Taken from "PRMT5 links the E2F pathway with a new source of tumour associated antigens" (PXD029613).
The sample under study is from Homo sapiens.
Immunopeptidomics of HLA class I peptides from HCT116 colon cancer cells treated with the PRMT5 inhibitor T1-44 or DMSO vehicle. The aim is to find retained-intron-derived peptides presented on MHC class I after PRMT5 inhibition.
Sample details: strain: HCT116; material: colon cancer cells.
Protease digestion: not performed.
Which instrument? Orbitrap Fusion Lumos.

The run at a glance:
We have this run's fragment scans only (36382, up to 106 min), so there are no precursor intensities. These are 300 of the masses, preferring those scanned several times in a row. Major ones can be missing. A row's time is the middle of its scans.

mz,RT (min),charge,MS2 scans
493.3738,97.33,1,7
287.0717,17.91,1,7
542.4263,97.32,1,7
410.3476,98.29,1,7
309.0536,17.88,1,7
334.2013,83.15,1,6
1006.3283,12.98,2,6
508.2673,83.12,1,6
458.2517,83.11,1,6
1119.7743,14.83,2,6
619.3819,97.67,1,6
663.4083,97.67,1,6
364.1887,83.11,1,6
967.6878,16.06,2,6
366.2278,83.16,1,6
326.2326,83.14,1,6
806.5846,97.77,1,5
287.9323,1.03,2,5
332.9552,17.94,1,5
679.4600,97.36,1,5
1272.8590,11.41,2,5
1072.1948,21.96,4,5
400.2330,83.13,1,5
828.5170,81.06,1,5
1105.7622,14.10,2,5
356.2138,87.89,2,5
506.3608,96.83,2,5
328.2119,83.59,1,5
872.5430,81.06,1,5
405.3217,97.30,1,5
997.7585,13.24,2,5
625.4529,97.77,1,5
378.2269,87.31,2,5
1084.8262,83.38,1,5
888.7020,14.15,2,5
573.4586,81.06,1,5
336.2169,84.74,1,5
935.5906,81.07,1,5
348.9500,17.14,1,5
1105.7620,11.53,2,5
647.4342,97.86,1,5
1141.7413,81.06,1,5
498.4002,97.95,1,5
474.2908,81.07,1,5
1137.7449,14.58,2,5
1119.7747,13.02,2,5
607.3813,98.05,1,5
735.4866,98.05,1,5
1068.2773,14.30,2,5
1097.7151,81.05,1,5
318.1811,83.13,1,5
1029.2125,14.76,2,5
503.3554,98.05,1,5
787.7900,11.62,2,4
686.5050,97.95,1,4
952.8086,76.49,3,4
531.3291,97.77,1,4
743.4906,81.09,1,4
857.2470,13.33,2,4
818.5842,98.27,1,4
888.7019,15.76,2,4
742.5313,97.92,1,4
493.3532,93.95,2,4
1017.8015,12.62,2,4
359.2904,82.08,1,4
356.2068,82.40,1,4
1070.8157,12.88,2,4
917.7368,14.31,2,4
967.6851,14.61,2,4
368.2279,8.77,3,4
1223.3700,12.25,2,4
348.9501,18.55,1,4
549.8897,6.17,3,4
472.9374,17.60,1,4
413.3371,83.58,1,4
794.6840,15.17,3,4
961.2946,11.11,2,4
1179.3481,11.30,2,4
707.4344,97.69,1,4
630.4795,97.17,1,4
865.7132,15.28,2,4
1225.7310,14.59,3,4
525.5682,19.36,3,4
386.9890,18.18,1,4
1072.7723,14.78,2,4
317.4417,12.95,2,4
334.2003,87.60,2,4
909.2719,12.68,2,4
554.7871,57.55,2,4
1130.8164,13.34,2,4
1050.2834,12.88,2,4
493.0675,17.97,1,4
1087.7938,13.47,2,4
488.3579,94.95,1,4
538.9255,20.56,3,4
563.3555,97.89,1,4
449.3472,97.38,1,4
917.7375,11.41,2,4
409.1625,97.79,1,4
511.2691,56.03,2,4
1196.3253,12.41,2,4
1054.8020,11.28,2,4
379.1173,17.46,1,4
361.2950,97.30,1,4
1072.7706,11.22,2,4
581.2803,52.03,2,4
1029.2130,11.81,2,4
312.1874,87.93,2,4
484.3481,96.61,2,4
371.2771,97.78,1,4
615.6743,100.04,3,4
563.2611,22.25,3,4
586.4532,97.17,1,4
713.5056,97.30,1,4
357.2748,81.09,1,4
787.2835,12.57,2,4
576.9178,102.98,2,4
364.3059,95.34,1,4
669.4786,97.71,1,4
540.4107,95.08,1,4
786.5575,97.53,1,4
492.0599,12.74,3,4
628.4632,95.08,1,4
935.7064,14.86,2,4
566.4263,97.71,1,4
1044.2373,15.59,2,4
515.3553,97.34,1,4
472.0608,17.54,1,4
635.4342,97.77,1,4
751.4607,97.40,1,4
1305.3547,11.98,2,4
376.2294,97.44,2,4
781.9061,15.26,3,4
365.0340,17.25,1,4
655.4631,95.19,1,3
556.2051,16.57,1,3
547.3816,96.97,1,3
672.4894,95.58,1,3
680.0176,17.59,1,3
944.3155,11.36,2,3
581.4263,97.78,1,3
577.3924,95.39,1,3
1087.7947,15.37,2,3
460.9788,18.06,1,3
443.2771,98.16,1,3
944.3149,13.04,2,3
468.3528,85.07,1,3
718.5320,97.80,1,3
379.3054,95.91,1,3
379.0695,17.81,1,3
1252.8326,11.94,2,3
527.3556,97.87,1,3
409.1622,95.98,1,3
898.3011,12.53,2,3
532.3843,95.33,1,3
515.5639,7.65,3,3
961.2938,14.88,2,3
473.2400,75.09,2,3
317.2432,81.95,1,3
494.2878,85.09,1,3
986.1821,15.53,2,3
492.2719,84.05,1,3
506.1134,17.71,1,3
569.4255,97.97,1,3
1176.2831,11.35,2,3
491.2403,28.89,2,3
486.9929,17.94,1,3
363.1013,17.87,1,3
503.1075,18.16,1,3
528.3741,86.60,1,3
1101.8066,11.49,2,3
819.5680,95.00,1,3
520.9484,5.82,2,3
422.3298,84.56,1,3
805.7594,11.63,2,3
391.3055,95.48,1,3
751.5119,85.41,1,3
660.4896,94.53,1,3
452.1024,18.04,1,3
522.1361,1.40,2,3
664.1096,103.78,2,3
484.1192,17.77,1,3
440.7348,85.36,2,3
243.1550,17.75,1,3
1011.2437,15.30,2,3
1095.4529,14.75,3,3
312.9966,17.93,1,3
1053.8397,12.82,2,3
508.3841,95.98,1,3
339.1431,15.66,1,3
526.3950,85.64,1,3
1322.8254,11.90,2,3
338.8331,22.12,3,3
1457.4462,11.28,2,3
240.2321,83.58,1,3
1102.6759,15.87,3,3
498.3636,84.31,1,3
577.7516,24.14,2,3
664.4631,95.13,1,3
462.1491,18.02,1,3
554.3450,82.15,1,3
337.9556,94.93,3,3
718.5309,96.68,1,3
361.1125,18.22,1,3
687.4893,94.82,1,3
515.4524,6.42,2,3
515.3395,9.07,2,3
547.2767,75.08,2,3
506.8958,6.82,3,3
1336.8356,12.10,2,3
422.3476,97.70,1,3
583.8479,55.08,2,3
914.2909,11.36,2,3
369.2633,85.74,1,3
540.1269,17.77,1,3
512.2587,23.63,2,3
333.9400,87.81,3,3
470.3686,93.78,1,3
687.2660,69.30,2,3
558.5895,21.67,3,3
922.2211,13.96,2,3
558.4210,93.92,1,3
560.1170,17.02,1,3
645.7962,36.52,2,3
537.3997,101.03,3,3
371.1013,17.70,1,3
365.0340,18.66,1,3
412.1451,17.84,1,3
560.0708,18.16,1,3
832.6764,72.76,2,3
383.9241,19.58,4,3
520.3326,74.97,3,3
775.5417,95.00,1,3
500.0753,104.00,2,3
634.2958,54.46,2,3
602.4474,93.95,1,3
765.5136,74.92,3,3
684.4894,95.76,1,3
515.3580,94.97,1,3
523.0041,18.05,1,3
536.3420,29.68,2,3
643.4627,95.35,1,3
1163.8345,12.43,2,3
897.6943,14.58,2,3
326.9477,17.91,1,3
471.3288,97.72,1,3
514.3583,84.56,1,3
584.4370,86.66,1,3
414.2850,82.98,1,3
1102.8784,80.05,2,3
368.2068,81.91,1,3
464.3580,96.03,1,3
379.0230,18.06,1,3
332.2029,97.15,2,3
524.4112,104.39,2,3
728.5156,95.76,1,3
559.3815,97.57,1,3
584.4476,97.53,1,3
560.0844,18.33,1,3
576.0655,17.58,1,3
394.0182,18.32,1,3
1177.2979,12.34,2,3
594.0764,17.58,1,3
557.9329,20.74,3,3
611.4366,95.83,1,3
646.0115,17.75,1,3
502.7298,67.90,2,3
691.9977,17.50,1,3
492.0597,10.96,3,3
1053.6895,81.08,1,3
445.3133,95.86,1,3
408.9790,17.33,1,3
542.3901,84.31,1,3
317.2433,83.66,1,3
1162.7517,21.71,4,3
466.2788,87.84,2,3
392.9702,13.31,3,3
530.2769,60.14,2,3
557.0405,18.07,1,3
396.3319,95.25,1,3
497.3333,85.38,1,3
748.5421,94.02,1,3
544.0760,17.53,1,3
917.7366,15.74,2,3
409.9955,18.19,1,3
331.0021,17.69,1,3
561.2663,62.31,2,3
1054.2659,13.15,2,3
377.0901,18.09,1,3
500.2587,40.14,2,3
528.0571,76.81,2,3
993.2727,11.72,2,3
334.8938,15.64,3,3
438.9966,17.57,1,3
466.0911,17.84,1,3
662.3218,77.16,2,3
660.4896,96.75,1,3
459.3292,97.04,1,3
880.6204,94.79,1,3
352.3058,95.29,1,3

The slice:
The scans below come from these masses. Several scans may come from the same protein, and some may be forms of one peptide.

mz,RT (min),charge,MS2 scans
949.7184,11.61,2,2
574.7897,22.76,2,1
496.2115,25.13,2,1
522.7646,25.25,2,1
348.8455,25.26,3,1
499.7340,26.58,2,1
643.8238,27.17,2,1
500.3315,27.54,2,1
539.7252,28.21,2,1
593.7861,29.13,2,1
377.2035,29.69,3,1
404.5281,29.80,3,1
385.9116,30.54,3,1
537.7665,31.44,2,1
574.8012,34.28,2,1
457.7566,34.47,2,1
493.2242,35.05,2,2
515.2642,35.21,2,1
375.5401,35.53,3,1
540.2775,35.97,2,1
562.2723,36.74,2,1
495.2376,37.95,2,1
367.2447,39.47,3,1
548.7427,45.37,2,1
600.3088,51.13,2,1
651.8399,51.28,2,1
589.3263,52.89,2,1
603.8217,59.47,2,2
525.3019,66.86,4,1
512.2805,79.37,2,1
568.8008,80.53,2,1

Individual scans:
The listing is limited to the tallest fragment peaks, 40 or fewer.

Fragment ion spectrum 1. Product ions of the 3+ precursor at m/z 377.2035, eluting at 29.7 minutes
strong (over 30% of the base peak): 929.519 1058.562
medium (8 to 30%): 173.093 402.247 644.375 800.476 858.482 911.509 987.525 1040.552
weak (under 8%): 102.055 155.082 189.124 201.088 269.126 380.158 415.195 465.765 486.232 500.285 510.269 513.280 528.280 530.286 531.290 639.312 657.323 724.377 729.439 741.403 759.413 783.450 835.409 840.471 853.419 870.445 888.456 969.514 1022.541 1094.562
Marked peaks:
| m/z | ion |
|---|---|
| 189.124 | y(2) |
| 402.247 | y(4) |
| 531.290 | y(5) |
| 644.375 | y(6) |
| 800.476 | y(7) |
| 929.519 | y(8) |
| 1058.562 | y(9) |
| 201.088 | b(2) |
| 486.232 | b(4) |
| 1040.552 | b(9) |
| 513.280 | y(5)-18 |
| 783.450 | y(7)-17 |
| 911.509 | y(8)-18 |
| 1022.541 | b(9)-18 |
| 173.093 | a(2) |
| 415.195 | internal-EER |
| 528.280 | internal-EERI |
| 102.055 | immonium E |
Possible sequences:
- AEERIEGRVA - 0.98

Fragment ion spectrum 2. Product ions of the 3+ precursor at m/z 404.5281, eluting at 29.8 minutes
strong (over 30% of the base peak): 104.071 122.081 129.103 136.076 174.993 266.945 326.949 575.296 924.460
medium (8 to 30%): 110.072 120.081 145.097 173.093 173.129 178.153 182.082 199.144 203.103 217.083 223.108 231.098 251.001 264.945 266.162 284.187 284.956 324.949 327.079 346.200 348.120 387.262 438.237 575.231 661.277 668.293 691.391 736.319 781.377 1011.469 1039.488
Marked peaks:
| m/z | ion |
|---|---|
| 182.082 | y(1) |
| 438.237 | y(3) |
| 575.296 | y(4) |
| 924.460 | y(7) |
| 1039.488 | y(8) |
| 173.093 | b(2) |
| 145.097 | a(2) |
| 110.072 | immonium H |
| 136.076 | immonium Y |
Possible sequences:
- ATDSYVHKQY - 0.99

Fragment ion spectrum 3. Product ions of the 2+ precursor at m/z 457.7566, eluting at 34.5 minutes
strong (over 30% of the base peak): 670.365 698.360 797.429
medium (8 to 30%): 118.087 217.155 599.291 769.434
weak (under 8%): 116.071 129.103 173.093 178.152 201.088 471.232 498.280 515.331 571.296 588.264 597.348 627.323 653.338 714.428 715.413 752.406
Marked peaks:
| m/z | ion |
|---|---|
| 118.087 | y(1) |
| 217.155 | y(2) |
| 714.428 | y(7) |
| 201.088 | b(2) |
| 471.232 | b(4) |
| 599.291 | b(6) |
| 698.360 | b(7) |
| 797.429 | b(8) |
| 173.093 | a(2) |
| 571.296 | a(6) |
| 670.365 | a(7) |
| 769.434 | a(8) |
Possible sequences:
- AENRGAVVV - 0.99

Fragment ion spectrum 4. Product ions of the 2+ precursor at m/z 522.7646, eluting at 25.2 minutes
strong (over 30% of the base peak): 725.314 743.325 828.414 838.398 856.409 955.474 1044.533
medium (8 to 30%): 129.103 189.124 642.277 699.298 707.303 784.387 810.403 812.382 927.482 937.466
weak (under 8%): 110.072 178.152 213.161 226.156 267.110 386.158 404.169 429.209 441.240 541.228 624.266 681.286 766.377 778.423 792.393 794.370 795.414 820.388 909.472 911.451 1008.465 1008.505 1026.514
Marked peaks:
| m/z | ion |
|---|---|
| 189.124 | y(2) |
| 778.423 | y(7) |
| 267.110 | b(2) |
| 404.169 | b(3) |
| 541.228 | b(4) |
| 642.277 | b(5) |
| 743.325 | b(6) |
| 856.409 | b(7) |
| 955.474 | b(8) |
| 386.158 | b(3)-18 |
| 624.266 | b(5)-18 |
| 725.314 | b(6)-18 |
| 838.398 | b(7)-18 |
| 937.466 | b(8)-18 |
| 828.414 | a(7) |
| 927.482 | a(8) |
| 1044.533 | precursor |
| 213.161 | internal-IV |
| 110.072 | immonium H |
Possible sequences:
- HEHHTTIVA - 0.99

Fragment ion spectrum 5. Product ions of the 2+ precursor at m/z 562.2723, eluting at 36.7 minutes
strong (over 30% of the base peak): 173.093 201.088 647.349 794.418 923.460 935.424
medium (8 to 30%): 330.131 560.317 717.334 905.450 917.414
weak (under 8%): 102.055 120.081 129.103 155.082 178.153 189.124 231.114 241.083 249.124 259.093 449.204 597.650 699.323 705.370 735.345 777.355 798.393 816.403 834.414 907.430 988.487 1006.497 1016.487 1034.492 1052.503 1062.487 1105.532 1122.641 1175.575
Marked peaks:
| m/z | ion |
|---|---|
| 189.124 | y(2) |
| 560.317 | y(6) |
| 647.349 | y(7) |
| 794.418 | y(8) |
| 923.460 | y(9) |
| 1052.503 | y(10) |
| 201.088 | b(2) |
| 330.131 | b(3) |
| 777.355 | b(7) |
| 935.424 | b(9) |
| 1034.492 | b(10) |
| 905.450 | y(9)-18 |
| 917.414 | b(9)-18 |
| 1016.487 | b(10)-18 |
| 173.093 | a(2) |
| 907.430 | a(9) |
| 1006.497 | a(10) |
| 241.083 | internal-EE-18 |
| 259.093 | internal-EE |
| 102.055 | immonium E |
| 120.081 | immonium F |
Possible sequences:
- AEEFSGRGTVA - 0.99

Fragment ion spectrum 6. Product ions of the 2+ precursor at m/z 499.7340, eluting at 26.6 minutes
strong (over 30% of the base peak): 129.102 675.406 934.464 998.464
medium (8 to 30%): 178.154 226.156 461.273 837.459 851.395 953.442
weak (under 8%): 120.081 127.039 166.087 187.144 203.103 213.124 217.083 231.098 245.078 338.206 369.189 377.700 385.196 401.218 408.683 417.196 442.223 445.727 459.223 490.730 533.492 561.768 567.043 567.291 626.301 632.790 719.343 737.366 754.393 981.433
Marked peaks:
| m/z | ion |
|---|---|
| 166.087 | y(1) |
| 626.301 | y(5) |
| 754.393 | y(6) |
| 377.700 | y(6)^2 |
| 442.223 | y(7)^2 |
| 245.078 | b(2) |
| 719.343 | b(6) |
| 417.196 | b(7)^2 |
| 737.366 | y(6)-17 |
| 369.189 | y(6)-17^2 |
| 408.683 | b(7)-17^2 |
| 217.083 | a(2) |
| 490.730 | precursor-18^2 |
| 998.464 | precursor |
| 120.081 | immonium F |
Possible sequences:
- DEKKM[+15.9949]ANF - 0.99

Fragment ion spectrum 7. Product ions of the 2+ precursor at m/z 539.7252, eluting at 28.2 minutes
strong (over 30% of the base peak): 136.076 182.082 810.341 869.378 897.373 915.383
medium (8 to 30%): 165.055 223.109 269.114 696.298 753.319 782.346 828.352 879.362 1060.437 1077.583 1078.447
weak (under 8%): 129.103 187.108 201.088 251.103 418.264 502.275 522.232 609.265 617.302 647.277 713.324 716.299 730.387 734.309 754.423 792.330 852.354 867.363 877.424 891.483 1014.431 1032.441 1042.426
Marked peaks:
| m/z | ion |
|---|---|
| 182.082 | y(1) |
| 269.114 | y(2) |
| 713.324 | y(7) |
| 828.352 | y(8) |
| 915.383 | y(9) |
| 251.103 | b(2) |
| 522.232 | b(4) |
| 609.265 | b(5) |
| 696.298 | b(6) |
| 753.319 | b(7) |
| 810.341 | b(8) |
| 897.373 | b(9) |
| 792.330 | b(8)-18 |
| 879.362 | b(9)-18 |
| 223.109 | a(2) |
| 782.346 | a(8) |
| 869.378 | a(9) |
| 1078.447 | precursor |
| 136.076 | immonium Y |
Possible sequences:
- YSDRSSGGSY - 0.99

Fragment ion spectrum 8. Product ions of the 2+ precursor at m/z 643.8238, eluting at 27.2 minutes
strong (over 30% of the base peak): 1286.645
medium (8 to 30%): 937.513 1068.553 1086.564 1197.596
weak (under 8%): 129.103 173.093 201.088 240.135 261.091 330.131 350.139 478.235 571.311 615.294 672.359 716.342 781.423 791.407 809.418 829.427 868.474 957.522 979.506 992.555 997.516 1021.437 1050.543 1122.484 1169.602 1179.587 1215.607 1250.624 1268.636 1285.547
Marked peaks:
| m/z | ion |
|---|---|
| 350.139 | y(3) |
| 478.235 | y(4) |
| 615.294 | y(5) |
| 716.342 | y(6) |
| 829.427 | y(7) |
| 957.522 | y(8) |
| 1086.564 | y(9) |
| 1215.607 | y(10) |
| 201.088 | b(2) |
| 330.131 | b(3) |
| 571.311 | b(5) |
| 672.359 | b(6) |
| 809.418 | b(7) |
| 937.513 | b(8) |
| 1068.553 | b(9) |
| 1197.596 | b(10) |
| 791.407 | b(7)-18 |
| 1050.543 | b(9)-18 |
| 1179.587 | b(10)-18 |
| 173.093 | a(2) |
| 781.423 | a(7) |
| 1169.602 | a(10) |
| 1286.645 | precursor |
| 261.091 | internal-ME |
Possible sequences:
- AEEKLTHKMEA - 0.99

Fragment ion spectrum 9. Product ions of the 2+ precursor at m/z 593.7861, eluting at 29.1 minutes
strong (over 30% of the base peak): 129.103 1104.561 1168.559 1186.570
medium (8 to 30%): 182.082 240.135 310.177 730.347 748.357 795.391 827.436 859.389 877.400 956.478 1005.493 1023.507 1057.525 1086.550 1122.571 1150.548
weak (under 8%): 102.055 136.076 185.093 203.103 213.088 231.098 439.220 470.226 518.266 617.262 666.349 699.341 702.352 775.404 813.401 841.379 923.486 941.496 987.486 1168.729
Marked peaks:
| m/z | ion |
|---|---|
| 182.082 | y(1) |
| 310.177 | y(2) |
| 439.220 | y(3) |
| 699.341 | y(5) |
| 827.436 | y(6) |
| 956.478 | y(7) |
| 1057.525 | y(8) |
| 231.098 | b(2) |
| 748.357 | b(6) |
| 877.400 | b(7) |
| 1005.493 | b(8) |
| 213.088 | b(2)-18 |
| 470.226 | b(4)-18 |
| 617.262 | b(5)-18 |
| 730.347 | b(6)-18 |
| 813.401 | b(7)-64 |
| 859.389 | b(7)-18 |
| 941.496 | b(8)-64 |
| 987.486 | b(8)-18 |
| 102.055 | a(1) |
| 203.103 | a(2) |
| 1186.570 | precursor |
| 518.266 | internal-EKM[+15.9949]I |
| 136.076 | immonium Y |
Possible sequences:
- ETEKM[+15.9949]IEKY - 0.99

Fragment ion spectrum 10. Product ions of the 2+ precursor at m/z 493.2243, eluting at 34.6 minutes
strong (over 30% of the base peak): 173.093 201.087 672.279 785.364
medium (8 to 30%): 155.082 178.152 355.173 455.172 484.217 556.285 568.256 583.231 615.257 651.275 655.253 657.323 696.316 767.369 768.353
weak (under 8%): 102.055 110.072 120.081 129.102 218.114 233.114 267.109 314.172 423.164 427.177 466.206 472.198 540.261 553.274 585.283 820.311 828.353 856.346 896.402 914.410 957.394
Marked peaks:
| m/z | ion |
|---|---|
| 218.114 | y(2) |
| 355.173 | y(3) |
| 484.217 | y(4) |
| 615.257 | y(5) |
| 672.279 | y(6) |
| 785.364 | y(7) |
| 914.410 | y(8) |
| 201.087 | b(2) |
| 314.172 | b(3) |
| 896.402 | b(8) |
| 466.206 | y(4)-18 |
| 655.253 | y(6)-17 |
| 173.093 | a(2) |
| 267.109 | internal-EH |
| 455.172 | internal-GMEH |
| 102.055 | immonium E |
| 110.072 | immonium H |
Possible sequences:
- AELGMEHQA - 0.99

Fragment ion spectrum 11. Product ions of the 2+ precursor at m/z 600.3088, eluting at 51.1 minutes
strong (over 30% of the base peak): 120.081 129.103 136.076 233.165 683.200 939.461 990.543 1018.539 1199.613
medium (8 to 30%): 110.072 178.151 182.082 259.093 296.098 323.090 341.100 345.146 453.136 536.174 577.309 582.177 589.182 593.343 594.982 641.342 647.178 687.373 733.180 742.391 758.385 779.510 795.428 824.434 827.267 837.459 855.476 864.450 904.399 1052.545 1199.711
Marked peaks:
| m/z | ion |
|---|---|
| 182.082 | y(1) |
| 345.146 | y(2) |
| 687.373 | y(5) |
| 824.434 | y(6) |
| 939.461 | y(7) |
| 1052.545 | y(8) |
| 641.342 | b(5) |
| 742.391 | b(6) |
| 855.476 | b(7) |
| 1018.539 | b(8) |
| 837.459 | b(7)-18 |
| 233.165 | a(2) |
| 990.543 | a(8) |
| 1199.613 | precursor |
| 110.072 | immonium H |
| 120.081 | immonium F |
| 136.076 | immonium Y |
Possible sequences:
- FLDHKTLYY - 0.99

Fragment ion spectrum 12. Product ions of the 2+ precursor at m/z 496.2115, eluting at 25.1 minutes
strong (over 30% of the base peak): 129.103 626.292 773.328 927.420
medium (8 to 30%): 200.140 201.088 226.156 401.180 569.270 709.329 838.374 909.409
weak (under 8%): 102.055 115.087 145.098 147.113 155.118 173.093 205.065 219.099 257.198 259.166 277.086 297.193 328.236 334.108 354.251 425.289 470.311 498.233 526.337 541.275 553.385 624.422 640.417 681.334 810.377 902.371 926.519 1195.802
Marked peaks:
| m/z | ion |
|---|---|
| 219.099 | y(2) |
| 401.180 | b(3) |
| 498.233 | b(4) |
| 569.270 | b(5) |
| 626.292 | b(6) |
| 773.328 | b(7) |
| 902.371 | b(8) |
| 201.088 | y(2)-18 |
| 709.329 | b(7)-64 |
| 838.374 | b(8)-64 |
| 541.275 | a(5) |
| 205.065 | internal-GM[+15.9949] |
| 277.086 | internal-M[+15.9949]E |
| 334.108 | internal-GM[+15.9949]E |
| 102.055 | immonium E |
Possible sequences:
- REDPAGM[+15.9949]EA - 0.99

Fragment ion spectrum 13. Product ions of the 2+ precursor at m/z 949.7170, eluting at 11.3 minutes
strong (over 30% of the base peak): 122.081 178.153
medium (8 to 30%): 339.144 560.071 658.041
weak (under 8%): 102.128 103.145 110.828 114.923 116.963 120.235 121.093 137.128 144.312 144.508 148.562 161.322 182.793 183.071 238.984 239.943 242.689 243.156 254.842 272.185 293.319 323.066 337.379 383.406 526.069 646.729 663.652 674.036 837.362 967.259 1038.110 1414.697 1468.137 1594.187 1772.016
Marked peaks: none
Possible sequences: not identified

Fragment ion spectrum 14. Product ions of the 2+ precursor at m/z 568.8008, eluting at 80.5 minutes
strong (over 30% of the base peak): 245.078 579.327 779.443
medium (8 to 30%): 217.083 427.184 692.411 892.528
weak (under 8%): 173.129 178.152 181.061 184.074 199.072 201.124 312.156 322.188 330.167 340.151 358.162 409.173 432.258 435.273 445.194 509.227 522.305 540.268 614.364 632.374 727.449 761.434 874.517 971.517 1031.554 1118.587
Marked peaks:
| m/z | ion |
|---|---|
| 322.188 | y(2) |
| 435.273 | y(3) |
| 522.305 | y(4) |
| 579.327 | y(5) |
| 692.411 | y(6) |
| 779.443 | y(7) |
| 892.528 | y(8) |
| 245.078 | b(2) |
| 358.162 | b(3) |
| 445.194 | b(4) |
| 971.517 | b(9) |
| 761.434 | y(7)-18 |
| 874.517 | y(8)-18 |
| 340.151 | b(3)-18 |
| 427.184 | b(4)-18 |
| 540.268 | b(5)-18 |
| 217.083 | a(2) |
| 330.167 | a(3) |
| 173.129 | internal-IS-28 |
| 201.124 | internal-IS |
Possible sequences:
- DEISIGSLRF - 0.99

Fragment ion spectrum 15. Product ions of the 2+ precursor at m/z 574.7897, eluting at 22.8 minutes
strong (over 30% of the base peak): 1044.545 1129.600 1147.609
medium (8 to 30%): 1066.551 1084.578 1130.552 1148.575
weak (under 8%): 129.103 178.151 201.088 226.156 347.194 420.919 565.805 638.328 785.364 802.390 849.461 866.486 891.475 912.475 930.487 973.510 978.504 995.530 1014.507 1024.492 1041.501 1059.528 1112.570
Marked peaks:
| m/z | ion |
|---|---|
| 347.194 | y(3) |
| 891.475 | y(7) |
| 802.390 | b(6) |
| 930.487 | b(7) |
| 1059.528 | b(8) |
| 201.088 | y(2)-18 |
| 638.328 | b(5)-17 |
| 785.364 | b(6)-17 |
| 866.486 | b(7)-64 |
| 912.475 | b(7)-18 |
| 995.530 | b(8)-64 |
| 1148.575 | precursor |
Possible sequences:
- QEQRIM[+15.9949]KEA - 0.90

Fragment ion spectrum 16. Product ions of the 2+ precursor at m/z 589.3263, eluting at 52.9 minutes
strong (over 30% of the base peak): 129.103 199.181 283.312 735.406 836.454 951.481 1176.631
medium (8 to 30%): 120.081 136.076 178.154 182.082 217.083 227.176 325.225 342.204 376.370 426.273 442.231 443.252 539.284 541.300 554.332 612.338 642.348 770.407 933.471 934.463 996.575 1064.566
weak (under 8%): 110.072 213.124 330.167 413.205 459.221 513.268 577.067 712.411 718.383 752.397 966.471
Marked peaks:
| m/z | ion |
|---|---|
| 182.082 | y(1) |
| 539.284 | y(4) |
| 735.406 | y(6) |
| 836.454 | y(7) |
| 951.481 | y(8) |
| 1064.566 | y(9) |
| 227.176 | b(2) |
| 342.204 | b(3) |
| 443.252 | b(4) |
| 996.575 | b(9) |
| 718.383 | y(6)-17 |
| 933.471 | y(8)-18 |
| 934.463 | y(8)-17 |
| 199.181 | a(2) |
| 217.083 | internal-DT |
| 325.225 | internal-PVK |
| 330.167 | internal-LDT |
| 413.205 | internal-DTPV |
| 426.273 | internal-TPVK |
| 554.332 | internal-PVKTQ |
| 136.076 | immonium Y |
Possible sequences:
- LLDTPVKTQY - 0.99

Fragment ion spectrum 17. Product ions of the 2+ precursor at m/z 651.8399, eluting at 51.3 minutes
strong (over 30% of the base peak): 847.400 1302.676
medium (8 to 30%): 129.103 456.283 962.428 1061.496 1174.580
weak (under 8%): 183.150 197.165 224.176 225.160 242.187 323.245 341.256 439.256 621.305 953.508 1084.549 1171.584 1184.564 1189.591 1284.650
Marked peaks:
| m/z | ion |
|---|---|
| 621.305 | y(5) |
| 847.400 | y(7) |
| 962.428 | y(8) |
| 1061.496 | y(9) |
| 1174.580 | y(10) |
| 242.187 | b(2) |
| 341.256 | b(3) |
| 456.283 | b(4) |
| 953.508 | b(8) |
| 1084.549 | b(9) |
| 1171.584 | b(10) |
| 224.176 | b(2)-18 |
| 225.160 | b(2)-17 |
| 323.245 | b(3)-18 |
| 439.256 | b(4)-17 |
| 1302.676 | precursor |
Possible sequences:
- KLVDPERDMSL - 0.99

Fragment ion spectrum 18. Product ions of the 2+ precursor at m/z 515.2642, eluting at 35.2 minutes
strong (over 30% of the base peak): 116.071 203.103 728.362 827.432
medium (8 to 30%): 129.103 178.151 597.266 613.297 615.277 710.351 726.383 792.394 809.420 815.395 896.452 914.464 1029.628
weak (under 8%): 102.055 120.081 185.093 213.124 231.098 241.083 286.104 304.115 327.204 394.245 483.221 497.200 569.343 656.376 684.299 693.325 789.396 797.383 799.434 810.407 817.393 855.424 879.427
Marked peaks:
| m/z | ion |
|---|---|
| 116.071 | y(1) |
| 203.103 | y(2) |
| 615.277 | b(5) |
| 728.362 | b(6) |
| 827.432 | b(7) |
| 914.464 | b(8) |
| 185.093 | y(2)-18 |
| 241.083 | b(2)-18 |
| 483.221 | b(4)-18 |
| 597.266 | b(5)-18 |
| 710.351 | b(6)-18 |
| 809.420 | b(7)-18 |
| 810.407 | b(7)-17 |
| 896.452 | b(8)-18 |
| 102.055 | a(1) |
| 231.098 | a(2) |
| 799.434 | a(7) |
| 327.204 | internal-NLV |
Possible sequences:
- EENKNLVSP - 0.99

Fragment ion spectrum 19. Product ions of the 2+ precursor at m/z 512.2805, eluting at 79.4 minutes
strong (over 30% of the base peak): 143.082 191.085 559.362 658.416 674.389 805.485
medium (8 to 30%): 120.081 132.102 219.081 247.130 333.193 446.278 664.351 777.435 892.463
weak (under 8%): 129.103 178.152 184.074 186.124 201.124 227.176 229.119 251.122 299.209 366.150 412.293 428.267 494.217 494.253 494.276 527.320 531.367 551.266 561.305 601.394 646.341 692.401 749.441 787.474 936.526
Marked peaks:
| m/z | ion |
|---|---|
| 132.102 | y(1) |
| 247.130 | y(2) |
| 601.394 | y(5) |
| 658.416 | y(6) |
| 805.485 | y(7) |
| 936.526 | y(8) |
| 219.081 | b(2) |
| 366.150 | b(3) |
| 551.266 | b(5) |
| 664.351 | b(6) |
| 777.435 | b(7) |
| 892.463 | b(8) |
| 229.119 | y(2)-18 |
| 787.474 | y(7)-18 |
| 646.341 | b(6)-18 |
| 191.085 | a(2) |
| 749.441 | a(7) |
| 186.124 | internal-GK |
| 227.176 | internal-LI |
| 299.209 | internal-GKL |
| 333.193 | internal-FGK |
| 412.293 | internal-GKLI |
| 446.278 | internal-FGKL |
| 120.081 | immonium F |
Possible sequences:
- SMFGKLIDL - 0.99

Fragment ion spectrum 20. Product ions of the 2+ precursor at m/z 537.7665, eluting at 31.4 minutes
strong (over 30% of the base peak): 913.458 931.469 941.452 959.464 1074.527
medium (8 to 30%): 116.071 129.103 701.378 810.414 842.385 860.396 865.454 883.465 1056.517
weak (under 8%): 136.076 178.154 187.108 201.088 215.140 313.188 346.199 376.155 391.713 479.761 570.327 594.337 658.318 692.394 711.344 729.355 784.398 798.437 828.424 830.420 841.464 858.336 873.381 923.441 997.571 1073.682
Marked peaks:
| m/z | ion |
|---|---|
| 116.071 | y(1) |
| 215.140 | y(2) |
| 658.318 | b(5) |
| 729.355 | b(6) |
| 860.396 | b(7) |
| 959.464 | b(8) |
| 798.437 | y(7)-18 |
| 711.344 | b(6)-18 |
| 842.385 | b(7)-18 |
| 941.452 | b(8)-18 |
| 931.469 | a(8) |
| 1074.527 | precursor |
Possible sequences:
- EEDRKAMVP - 0.98

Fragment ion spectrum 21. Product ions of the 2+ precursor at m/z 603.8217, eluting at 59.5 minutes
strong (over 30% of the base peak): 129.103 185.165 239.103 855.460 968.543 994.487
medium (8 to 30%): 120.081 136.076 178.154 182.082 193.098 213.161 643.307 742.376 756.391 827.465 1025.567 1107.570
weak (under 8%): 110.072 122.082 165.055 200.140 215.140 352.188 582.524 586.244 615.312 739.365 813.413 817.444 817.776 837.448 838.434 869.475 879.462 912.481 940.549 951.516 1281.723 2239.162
Marked peaks:
| m/z | ion |
|---|---|
| 182.082 | y(1) |
| 239.103 | y(2) |
| 352.188 | y(3) |
| 879.462 | y(8) |
| 994.487 | y(9) |
| 1107.570 | y(10) |
| 213.161 | b(2) |
| 742.376 | b(7) |
| 855.460 | b(8) |
| 968.543 | b(9) |
| 1025.567 | b(10) |
| 837.448 | b(8)-18 |
| 838.434 | b(8)-17 |
| 951.516 | b(9)-17 |
| 185.165 | a(2) |
| 827.465 | a(8) |
| 940.549 | a(9) |
| 136.076 | immonium Y |
Possible sequences:
- VLDDKGNIIGY - 0.99

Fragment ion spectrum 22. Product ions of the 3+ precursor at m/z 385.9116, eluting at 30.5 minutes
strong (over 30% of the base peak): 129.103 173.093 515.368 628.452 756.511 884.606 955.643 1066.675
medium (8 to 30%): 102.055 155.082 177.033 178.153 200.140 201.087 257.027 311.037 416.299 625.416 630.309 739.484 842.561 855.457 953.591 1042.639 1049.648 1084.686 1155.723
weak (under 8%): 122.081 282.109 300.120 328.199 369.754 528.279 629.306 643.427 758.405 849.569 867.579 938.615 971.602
Marked peaks:
| m/z | ion |
|---|---|
| 416.299 | y(3) |
| 515.368 | y(4) |
| 628.452 | y(5) |
| 756.511 | y(6) |
| 884.606 | y(7) |
| 955.643 | y(8) |
| 1084.686 | y(9) |
| 201.087 | b(2) |
| 528.279 | b(5) |
| 200.140 | y(3)-17^2 |
| 739.484 | y(6)-17 |
| 867.579 | y(7)-17 |
| 938.615 | y(8)-17 |
| 1066.675 | y(9)-18 |
| 173.093 | a(2) |
| 1155.723 | precursor |
| 328.199 | internal-AKQ |
| 102.055 | immonium E |
Possible sequences:
- AEAKQIVRKL - 0.99

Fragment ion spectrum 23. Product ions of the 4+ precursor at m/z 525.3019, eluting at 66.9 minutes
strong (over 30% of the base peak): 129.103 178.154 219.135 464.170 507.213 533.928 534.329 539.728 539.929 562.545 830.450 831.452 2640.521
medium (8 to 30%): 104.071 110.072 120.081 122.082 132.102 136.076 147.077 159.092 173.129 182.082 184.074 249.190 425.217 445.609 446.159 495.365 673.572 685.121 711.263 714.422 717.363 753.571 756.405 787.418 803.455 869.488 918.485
Marked peaks: none
Possible sequences: no confident match

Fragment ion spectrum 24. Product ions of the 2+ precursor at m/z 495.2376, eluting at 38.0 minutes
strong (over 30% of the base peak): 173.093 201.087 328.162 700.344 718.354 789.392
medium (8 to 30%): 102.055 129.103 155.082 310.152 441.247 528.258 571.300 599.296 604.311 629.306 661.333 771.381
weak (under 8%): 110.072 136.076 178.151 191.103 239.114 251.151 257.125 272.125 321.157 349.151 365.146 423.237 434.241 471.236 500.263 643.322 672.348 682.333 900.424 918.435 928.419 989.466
Marked peaks:
| m/z | ion |
|---|---|
| 191.103 | y(2) |
| 328.162 | y(3) |
| 441.247 | y(4) |
| 604.311 | y(5) |
| 661.333 | y(6) |
| 718.354 | y(7) |
| 789.392 | y(8) |
| 918.435 | y(9) |
| 201.087 | b(2) |
| 272.125 | b(3) |
| 900.424 | b(9) |
| 310.152 | y(3)-18 |
| 423.237 | y(4)-18 |
| 643.322 | y(6)-18 |
| 700.344 | y(7)-18 |
| 771.381 | y(8)-18 |
| 173.093 | a(2) |
| 989.466 | precursor |
| 239.114 | internal-HT |
| 251.151 | internal-LH |
| 349.151 | internal-AGGY |
| 471.236 | internal-GYLH |
| 102.055 | immonium E |
| 110.072 | immonium H |
| 136.076 | immonium Y |
Possible sequences:
- AEAGGYLHTA - 0.99

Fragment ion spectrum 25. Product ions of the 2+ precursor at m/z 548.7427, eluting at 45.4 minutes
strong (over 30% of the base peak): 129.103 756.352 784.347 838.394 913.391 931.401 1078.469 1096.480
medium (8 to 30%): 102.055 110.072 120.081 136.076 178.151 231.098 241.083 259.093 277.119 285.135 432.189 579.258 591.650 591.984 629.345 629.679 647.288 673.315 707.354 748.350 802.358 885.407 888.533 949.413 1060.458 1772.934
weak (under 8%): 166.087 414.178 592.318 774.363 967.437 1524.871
Marked peaks:
| m/z | ion |
|---|---|
| 166.087 | y(1) |
| 432.189 | y(3) |
| 579.258 | y(4) |
| 707.354 | y(5) |
| 838.394 | y(6) |
| 967.437 | y(7) |
| 259.093 | b(2) |
| 802.358 | b(6) |
| 931.401 | b(7) |
| 277.119 | y(2)-18 |
| 414.178 | y(3)-18 |
| 241.083 | b(2)-18 |
| 647.288 | b(5)-18 |
| 784.347 | b(6)-18 |
| 913.391 | b(7)-18 |
| 102.055 | a(1) |
| 231.098 | a(2) |
| 774.363 | a(6) |
| 1096.480 | precursor |
| 285.135 | internal-FH |
| 110.072 | immonium H |
| 120.081 | immonium F |
Possible sequences:
- EEMKFHEF - 0.99

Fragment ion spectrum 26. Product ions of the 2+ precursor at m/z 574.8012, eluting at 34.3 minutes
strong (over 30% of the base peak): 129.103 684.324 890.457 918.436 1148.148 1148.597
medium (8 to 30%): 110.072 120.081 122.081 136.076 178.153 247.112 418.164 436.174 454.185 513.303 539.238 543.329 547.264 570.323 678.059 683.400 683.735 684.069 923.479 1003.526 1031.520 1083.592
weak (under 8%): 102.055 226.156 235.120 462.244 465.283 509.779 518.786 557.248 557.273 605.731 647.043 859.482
Marked peaks: none
Possible sequences: no confident match

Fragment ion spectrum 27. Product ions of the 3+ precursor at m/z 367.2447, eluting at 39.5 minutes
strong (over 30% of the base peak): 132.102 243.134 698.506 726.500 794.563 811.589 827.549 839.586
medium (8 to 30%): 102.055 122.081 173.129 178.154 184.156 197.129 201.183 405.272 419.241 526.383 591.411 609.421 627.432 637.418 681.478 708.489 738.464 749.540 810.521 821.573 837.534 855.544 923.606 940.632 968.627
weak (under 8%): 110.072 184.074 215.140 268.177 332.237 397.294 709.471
Marked peaks:
| m/z | ion |
|---|---|
| 132.102 | y(1) |
| 526.383 | b(4) |
| 627.432 | b(5) |
| 726.500 | b(6) |
| 839.586 | b(7) |
| 968.627 | b(8) |
| 243.134 | y(2)-18 |
| 268.177 | b(2)-17 |
| 609.421 | b(5)-18 |
| 708.489 | b(6)-18 |
| 709.471 | b(6)-17 |
| 821.573 | b(7)-18 |
| 698.506 | a(6) |
| 811.589 | a(7) |
| 940.632 | a(8) |
| 102.055 | immonium E |
Possible sequences:
- KRLKTVLEL - 0.99

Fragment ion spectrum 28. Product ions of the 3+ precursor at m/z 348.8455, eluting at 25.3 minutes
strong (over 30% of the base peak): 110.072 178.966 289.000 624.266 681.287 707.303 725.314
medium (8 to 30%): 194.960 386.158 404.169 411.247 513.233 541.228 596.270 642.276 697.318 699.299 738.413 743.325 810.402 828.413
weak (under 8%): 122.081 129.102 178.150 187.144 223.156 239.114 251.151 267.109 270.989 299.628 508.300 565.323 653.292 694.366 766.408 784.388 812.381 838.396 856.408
Same neutral mass as scan 4, at another charge and at about the same time. Shared peaks include that scan's b(2), b(3), b(4), b(5), b(6) and b(7).
Marked peaks:
| m/z | ion |
|---|---|
| 267.109 | b(2) |
| 404.169 | b(3) |
| 541.228 | b(4) |
| 642.276 | b(5) |
| 743.325 | b(6) |
| 856.408 | b(7) |
| 386.158 | b(3)-18 |
| 624.266 | b(5)-18 |
| 725.314 | b(6)-18 |
| 838.396 | b(7)-18 |
| 239.114 | a(2) |
| 513.233 | a(4) |
| 828.413 | a(7) |
| 110.072 | immonium H |
Possible sequences:
- HEHHTTIVA - 0.99

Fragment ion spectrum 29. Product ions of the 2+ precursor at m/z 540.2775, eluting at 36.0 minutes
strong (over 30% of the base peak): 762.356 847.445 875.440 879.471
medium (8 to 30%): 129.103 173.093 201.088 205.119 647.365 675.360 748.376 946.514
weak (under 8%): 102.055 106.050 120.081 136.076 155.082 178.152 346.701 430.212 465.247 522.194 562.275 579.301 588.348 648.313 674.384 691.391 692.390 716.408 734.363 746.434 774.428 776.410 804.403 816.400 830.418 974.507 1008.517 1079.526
Marked peaks:
| m/z | ion |
|---|---|
| 106.050 | y(1) |
| 205.119 | y(2) |
| 588.348 | y(5) |
| 716.408 | y(6) |
| 879.471 | y(7) |
| 1008.517 | y(8) |
| 201.088 | b(2) |
| 648.313 | b(5) |
| 762.356 | b(6) |
| 875.440 | b(7) |
| 974.507 | b(8) |
| 173.093 | a(2) |
| 734.363 | a(6) |
| 847.445 | a(7) |
| 946.514 | a(8) |
| 562.275 | internal-YQRN |
| 102.055 | immonium E |
| 136.076 | immonium Y |
Possible sequences:
- AEYQRNIVS - 0.99

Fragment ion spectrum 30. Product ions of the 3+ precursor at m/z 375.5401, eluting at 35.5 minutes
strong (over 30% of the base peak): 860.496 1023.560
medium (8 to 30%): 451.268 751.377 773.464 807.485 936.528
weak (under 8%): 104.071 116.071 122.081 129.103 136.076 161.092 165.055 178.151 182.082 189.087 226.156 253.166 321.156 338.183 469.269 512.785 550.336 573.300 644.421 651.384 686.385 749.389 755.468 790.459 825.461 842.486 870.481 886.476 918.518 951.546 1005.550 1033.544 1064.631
Marked peaks:
| m/z | ion |
|---|---|
| 182.082 | y(1) |
| 338.183 | y(2) |
| 451.268 | y(3) |
| 550.336 | y(4) |
| 651.384 | y(5) |
| 807.485 | y(6) |
| 936.528 | y(7) |
| 1023.560 | y(8) |
| 189.087 | b(2) |
| 321.156 | y(2)-17 |
| 790.459 | y(6)-17 |
| 918.518 | y(7)-18 |
| 1005.550 | y(8)-18 |
| 161.092 | a(2) |
| 136.076 | immonium Y |
Possible sequences:
- TSERTVLRY - 0.99

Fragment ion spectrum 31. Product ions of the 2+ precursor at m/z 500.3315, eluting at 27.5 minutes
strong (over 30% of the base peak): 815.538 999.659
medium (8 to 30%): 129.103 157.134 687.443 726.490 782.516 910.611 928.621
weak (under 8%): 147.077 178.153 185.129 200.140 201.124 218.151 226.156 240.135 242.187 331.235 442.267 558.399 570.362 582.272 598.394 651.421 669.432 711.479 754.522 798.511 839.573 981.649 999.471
Marked peaks:
| m/z | ion |
|---|---|
| 218.151 | y(2) |
| 331.235 | y(3) |
| 558.399 | y(5) |
| 687.443 | y(6) |
| 815.538 | y(7) |
| 928.621 | y(8) |
| 185.129 | b(2) |
| 442.267 | b(4) |
| 570.362 | b(5) |
| 669.432 | b(6) |
| 782.516 | b(7) |
| 910.611 | b(8) |
| 200.140 | y(2)-18 |
| 201.124 | y(2)-17 |
| 798.511 | y(7)-17 |
| 651.421 | b(6)-18 |
| 157.134 | a(2) |
| 754.522 | a(7) |
| 999.659 | precursor |
| 242.187 | internal-LK |
Possible sequences:
- ALKEKVIKA - 0.99

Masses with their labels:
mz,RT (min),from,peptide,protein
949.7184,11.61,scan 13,unlabelled,-
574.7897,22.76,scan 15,QEQRIM[+15.9949]KEA,DCAF13
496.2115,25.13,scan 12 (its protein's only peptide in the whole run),REDPAGM[+15.9949]EA,SH2D3A (rests on one peptide)
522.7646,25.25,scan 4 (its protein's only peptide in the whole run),HEHHTTIVA,CLK3 (rests on one peptide)
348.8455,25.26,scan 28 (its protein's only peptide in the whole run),HEHHTTIVA,CLK3 (rests on one peptide)
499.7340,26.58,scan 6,DEKKM[+15.9949]ANF,HIF1AN
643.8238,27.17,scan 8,AEEKLTHKMEA,STMN1
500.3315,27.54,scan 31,ALKEKVIKA,MAT2A
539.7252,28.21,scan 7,YSDRSSGGSY,CIRBP
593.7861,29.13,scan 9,ETEKM[+15.9949]IEKY,SPTBN1 (or a close relative)
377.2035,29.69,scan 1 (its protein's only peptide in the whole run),AEERIEGRVA,VPS16 (rests on one peptide)
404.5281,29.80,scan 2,ATDSYVHKQY,PLRG1
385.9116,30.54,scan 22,AEAKQIVRKL,THOC2
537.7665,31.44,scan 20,EEDRKAMVP,DHX16
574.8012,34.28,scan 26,unlabelled,-
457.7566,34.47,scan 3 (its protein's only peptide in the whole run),AENRGAVVV,TANC1 (rests on one peptide)
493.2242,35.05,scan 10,AELGMEHQA,FARSA
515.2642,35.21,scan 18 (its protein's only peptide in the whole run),EENKNLVSP,NCOA6 (rests on one peptide)
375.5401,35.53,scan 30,TSERTVLRY,DHX16
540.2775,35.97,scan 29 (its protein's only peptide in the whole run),AEYQRNIVS,PHLDB2 (rests on one peptide)
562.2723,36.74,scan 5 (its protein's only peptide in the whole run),AEEFSGRGTVA,CYP2S1 (rests on one peptide)
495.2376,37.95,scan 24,AEAGGYLHTA,SLC25A35
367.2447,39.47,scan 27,KRLKTVLEL,CAPRIN1
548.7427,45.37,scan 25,EEMKFHEF,HIF1AN
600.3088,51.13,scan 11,FLDHKTLYY,KAT6A (or a close relative)
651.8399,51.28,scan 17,KLVDPERDMSL,CAPRIN1
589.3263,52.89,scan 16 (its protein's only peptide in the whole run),LLDTPVKTQY,TET2 (rests on one peptide)
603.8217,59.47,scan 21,VLDDKGNIIGY,MOCOS
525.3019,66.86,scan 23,unlabelled,-
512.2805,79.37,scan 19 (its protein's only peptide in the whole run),SMFGKLIDL,INTS14 (rests on one peptide)
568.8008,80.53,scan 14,DEISIGSLRF,MOCOS

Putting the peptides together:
- Scans 6 and 25: 2 peptides of Hypoxia-inducible factor 1-alpha inhibitor (HIF1AN, Q9NWT6). These scans cover residues 104-111 and 121-128 of its 349 residues.
- Scans 14 and 21: 2 peptides of Molybdenum cofactor sulfurase (MOCOS, Q96EN8). These scans cover residues 394-404 and 793-802 of its 888 residues.
- Scans 17 and 27: 2 peptides of Caprin-1 (CAPRIN1, Q14444). These scans cover residues 144-152 and 191-201 of its 709 residues.
- Scans 20 and 30: 2 peptides of Pre-mRNA-splicing factor ATP-dependent RNA helicase DHX16 (DHX16, O60231). These scans cover residues 216-224 and 487-495 of its 1041 residues.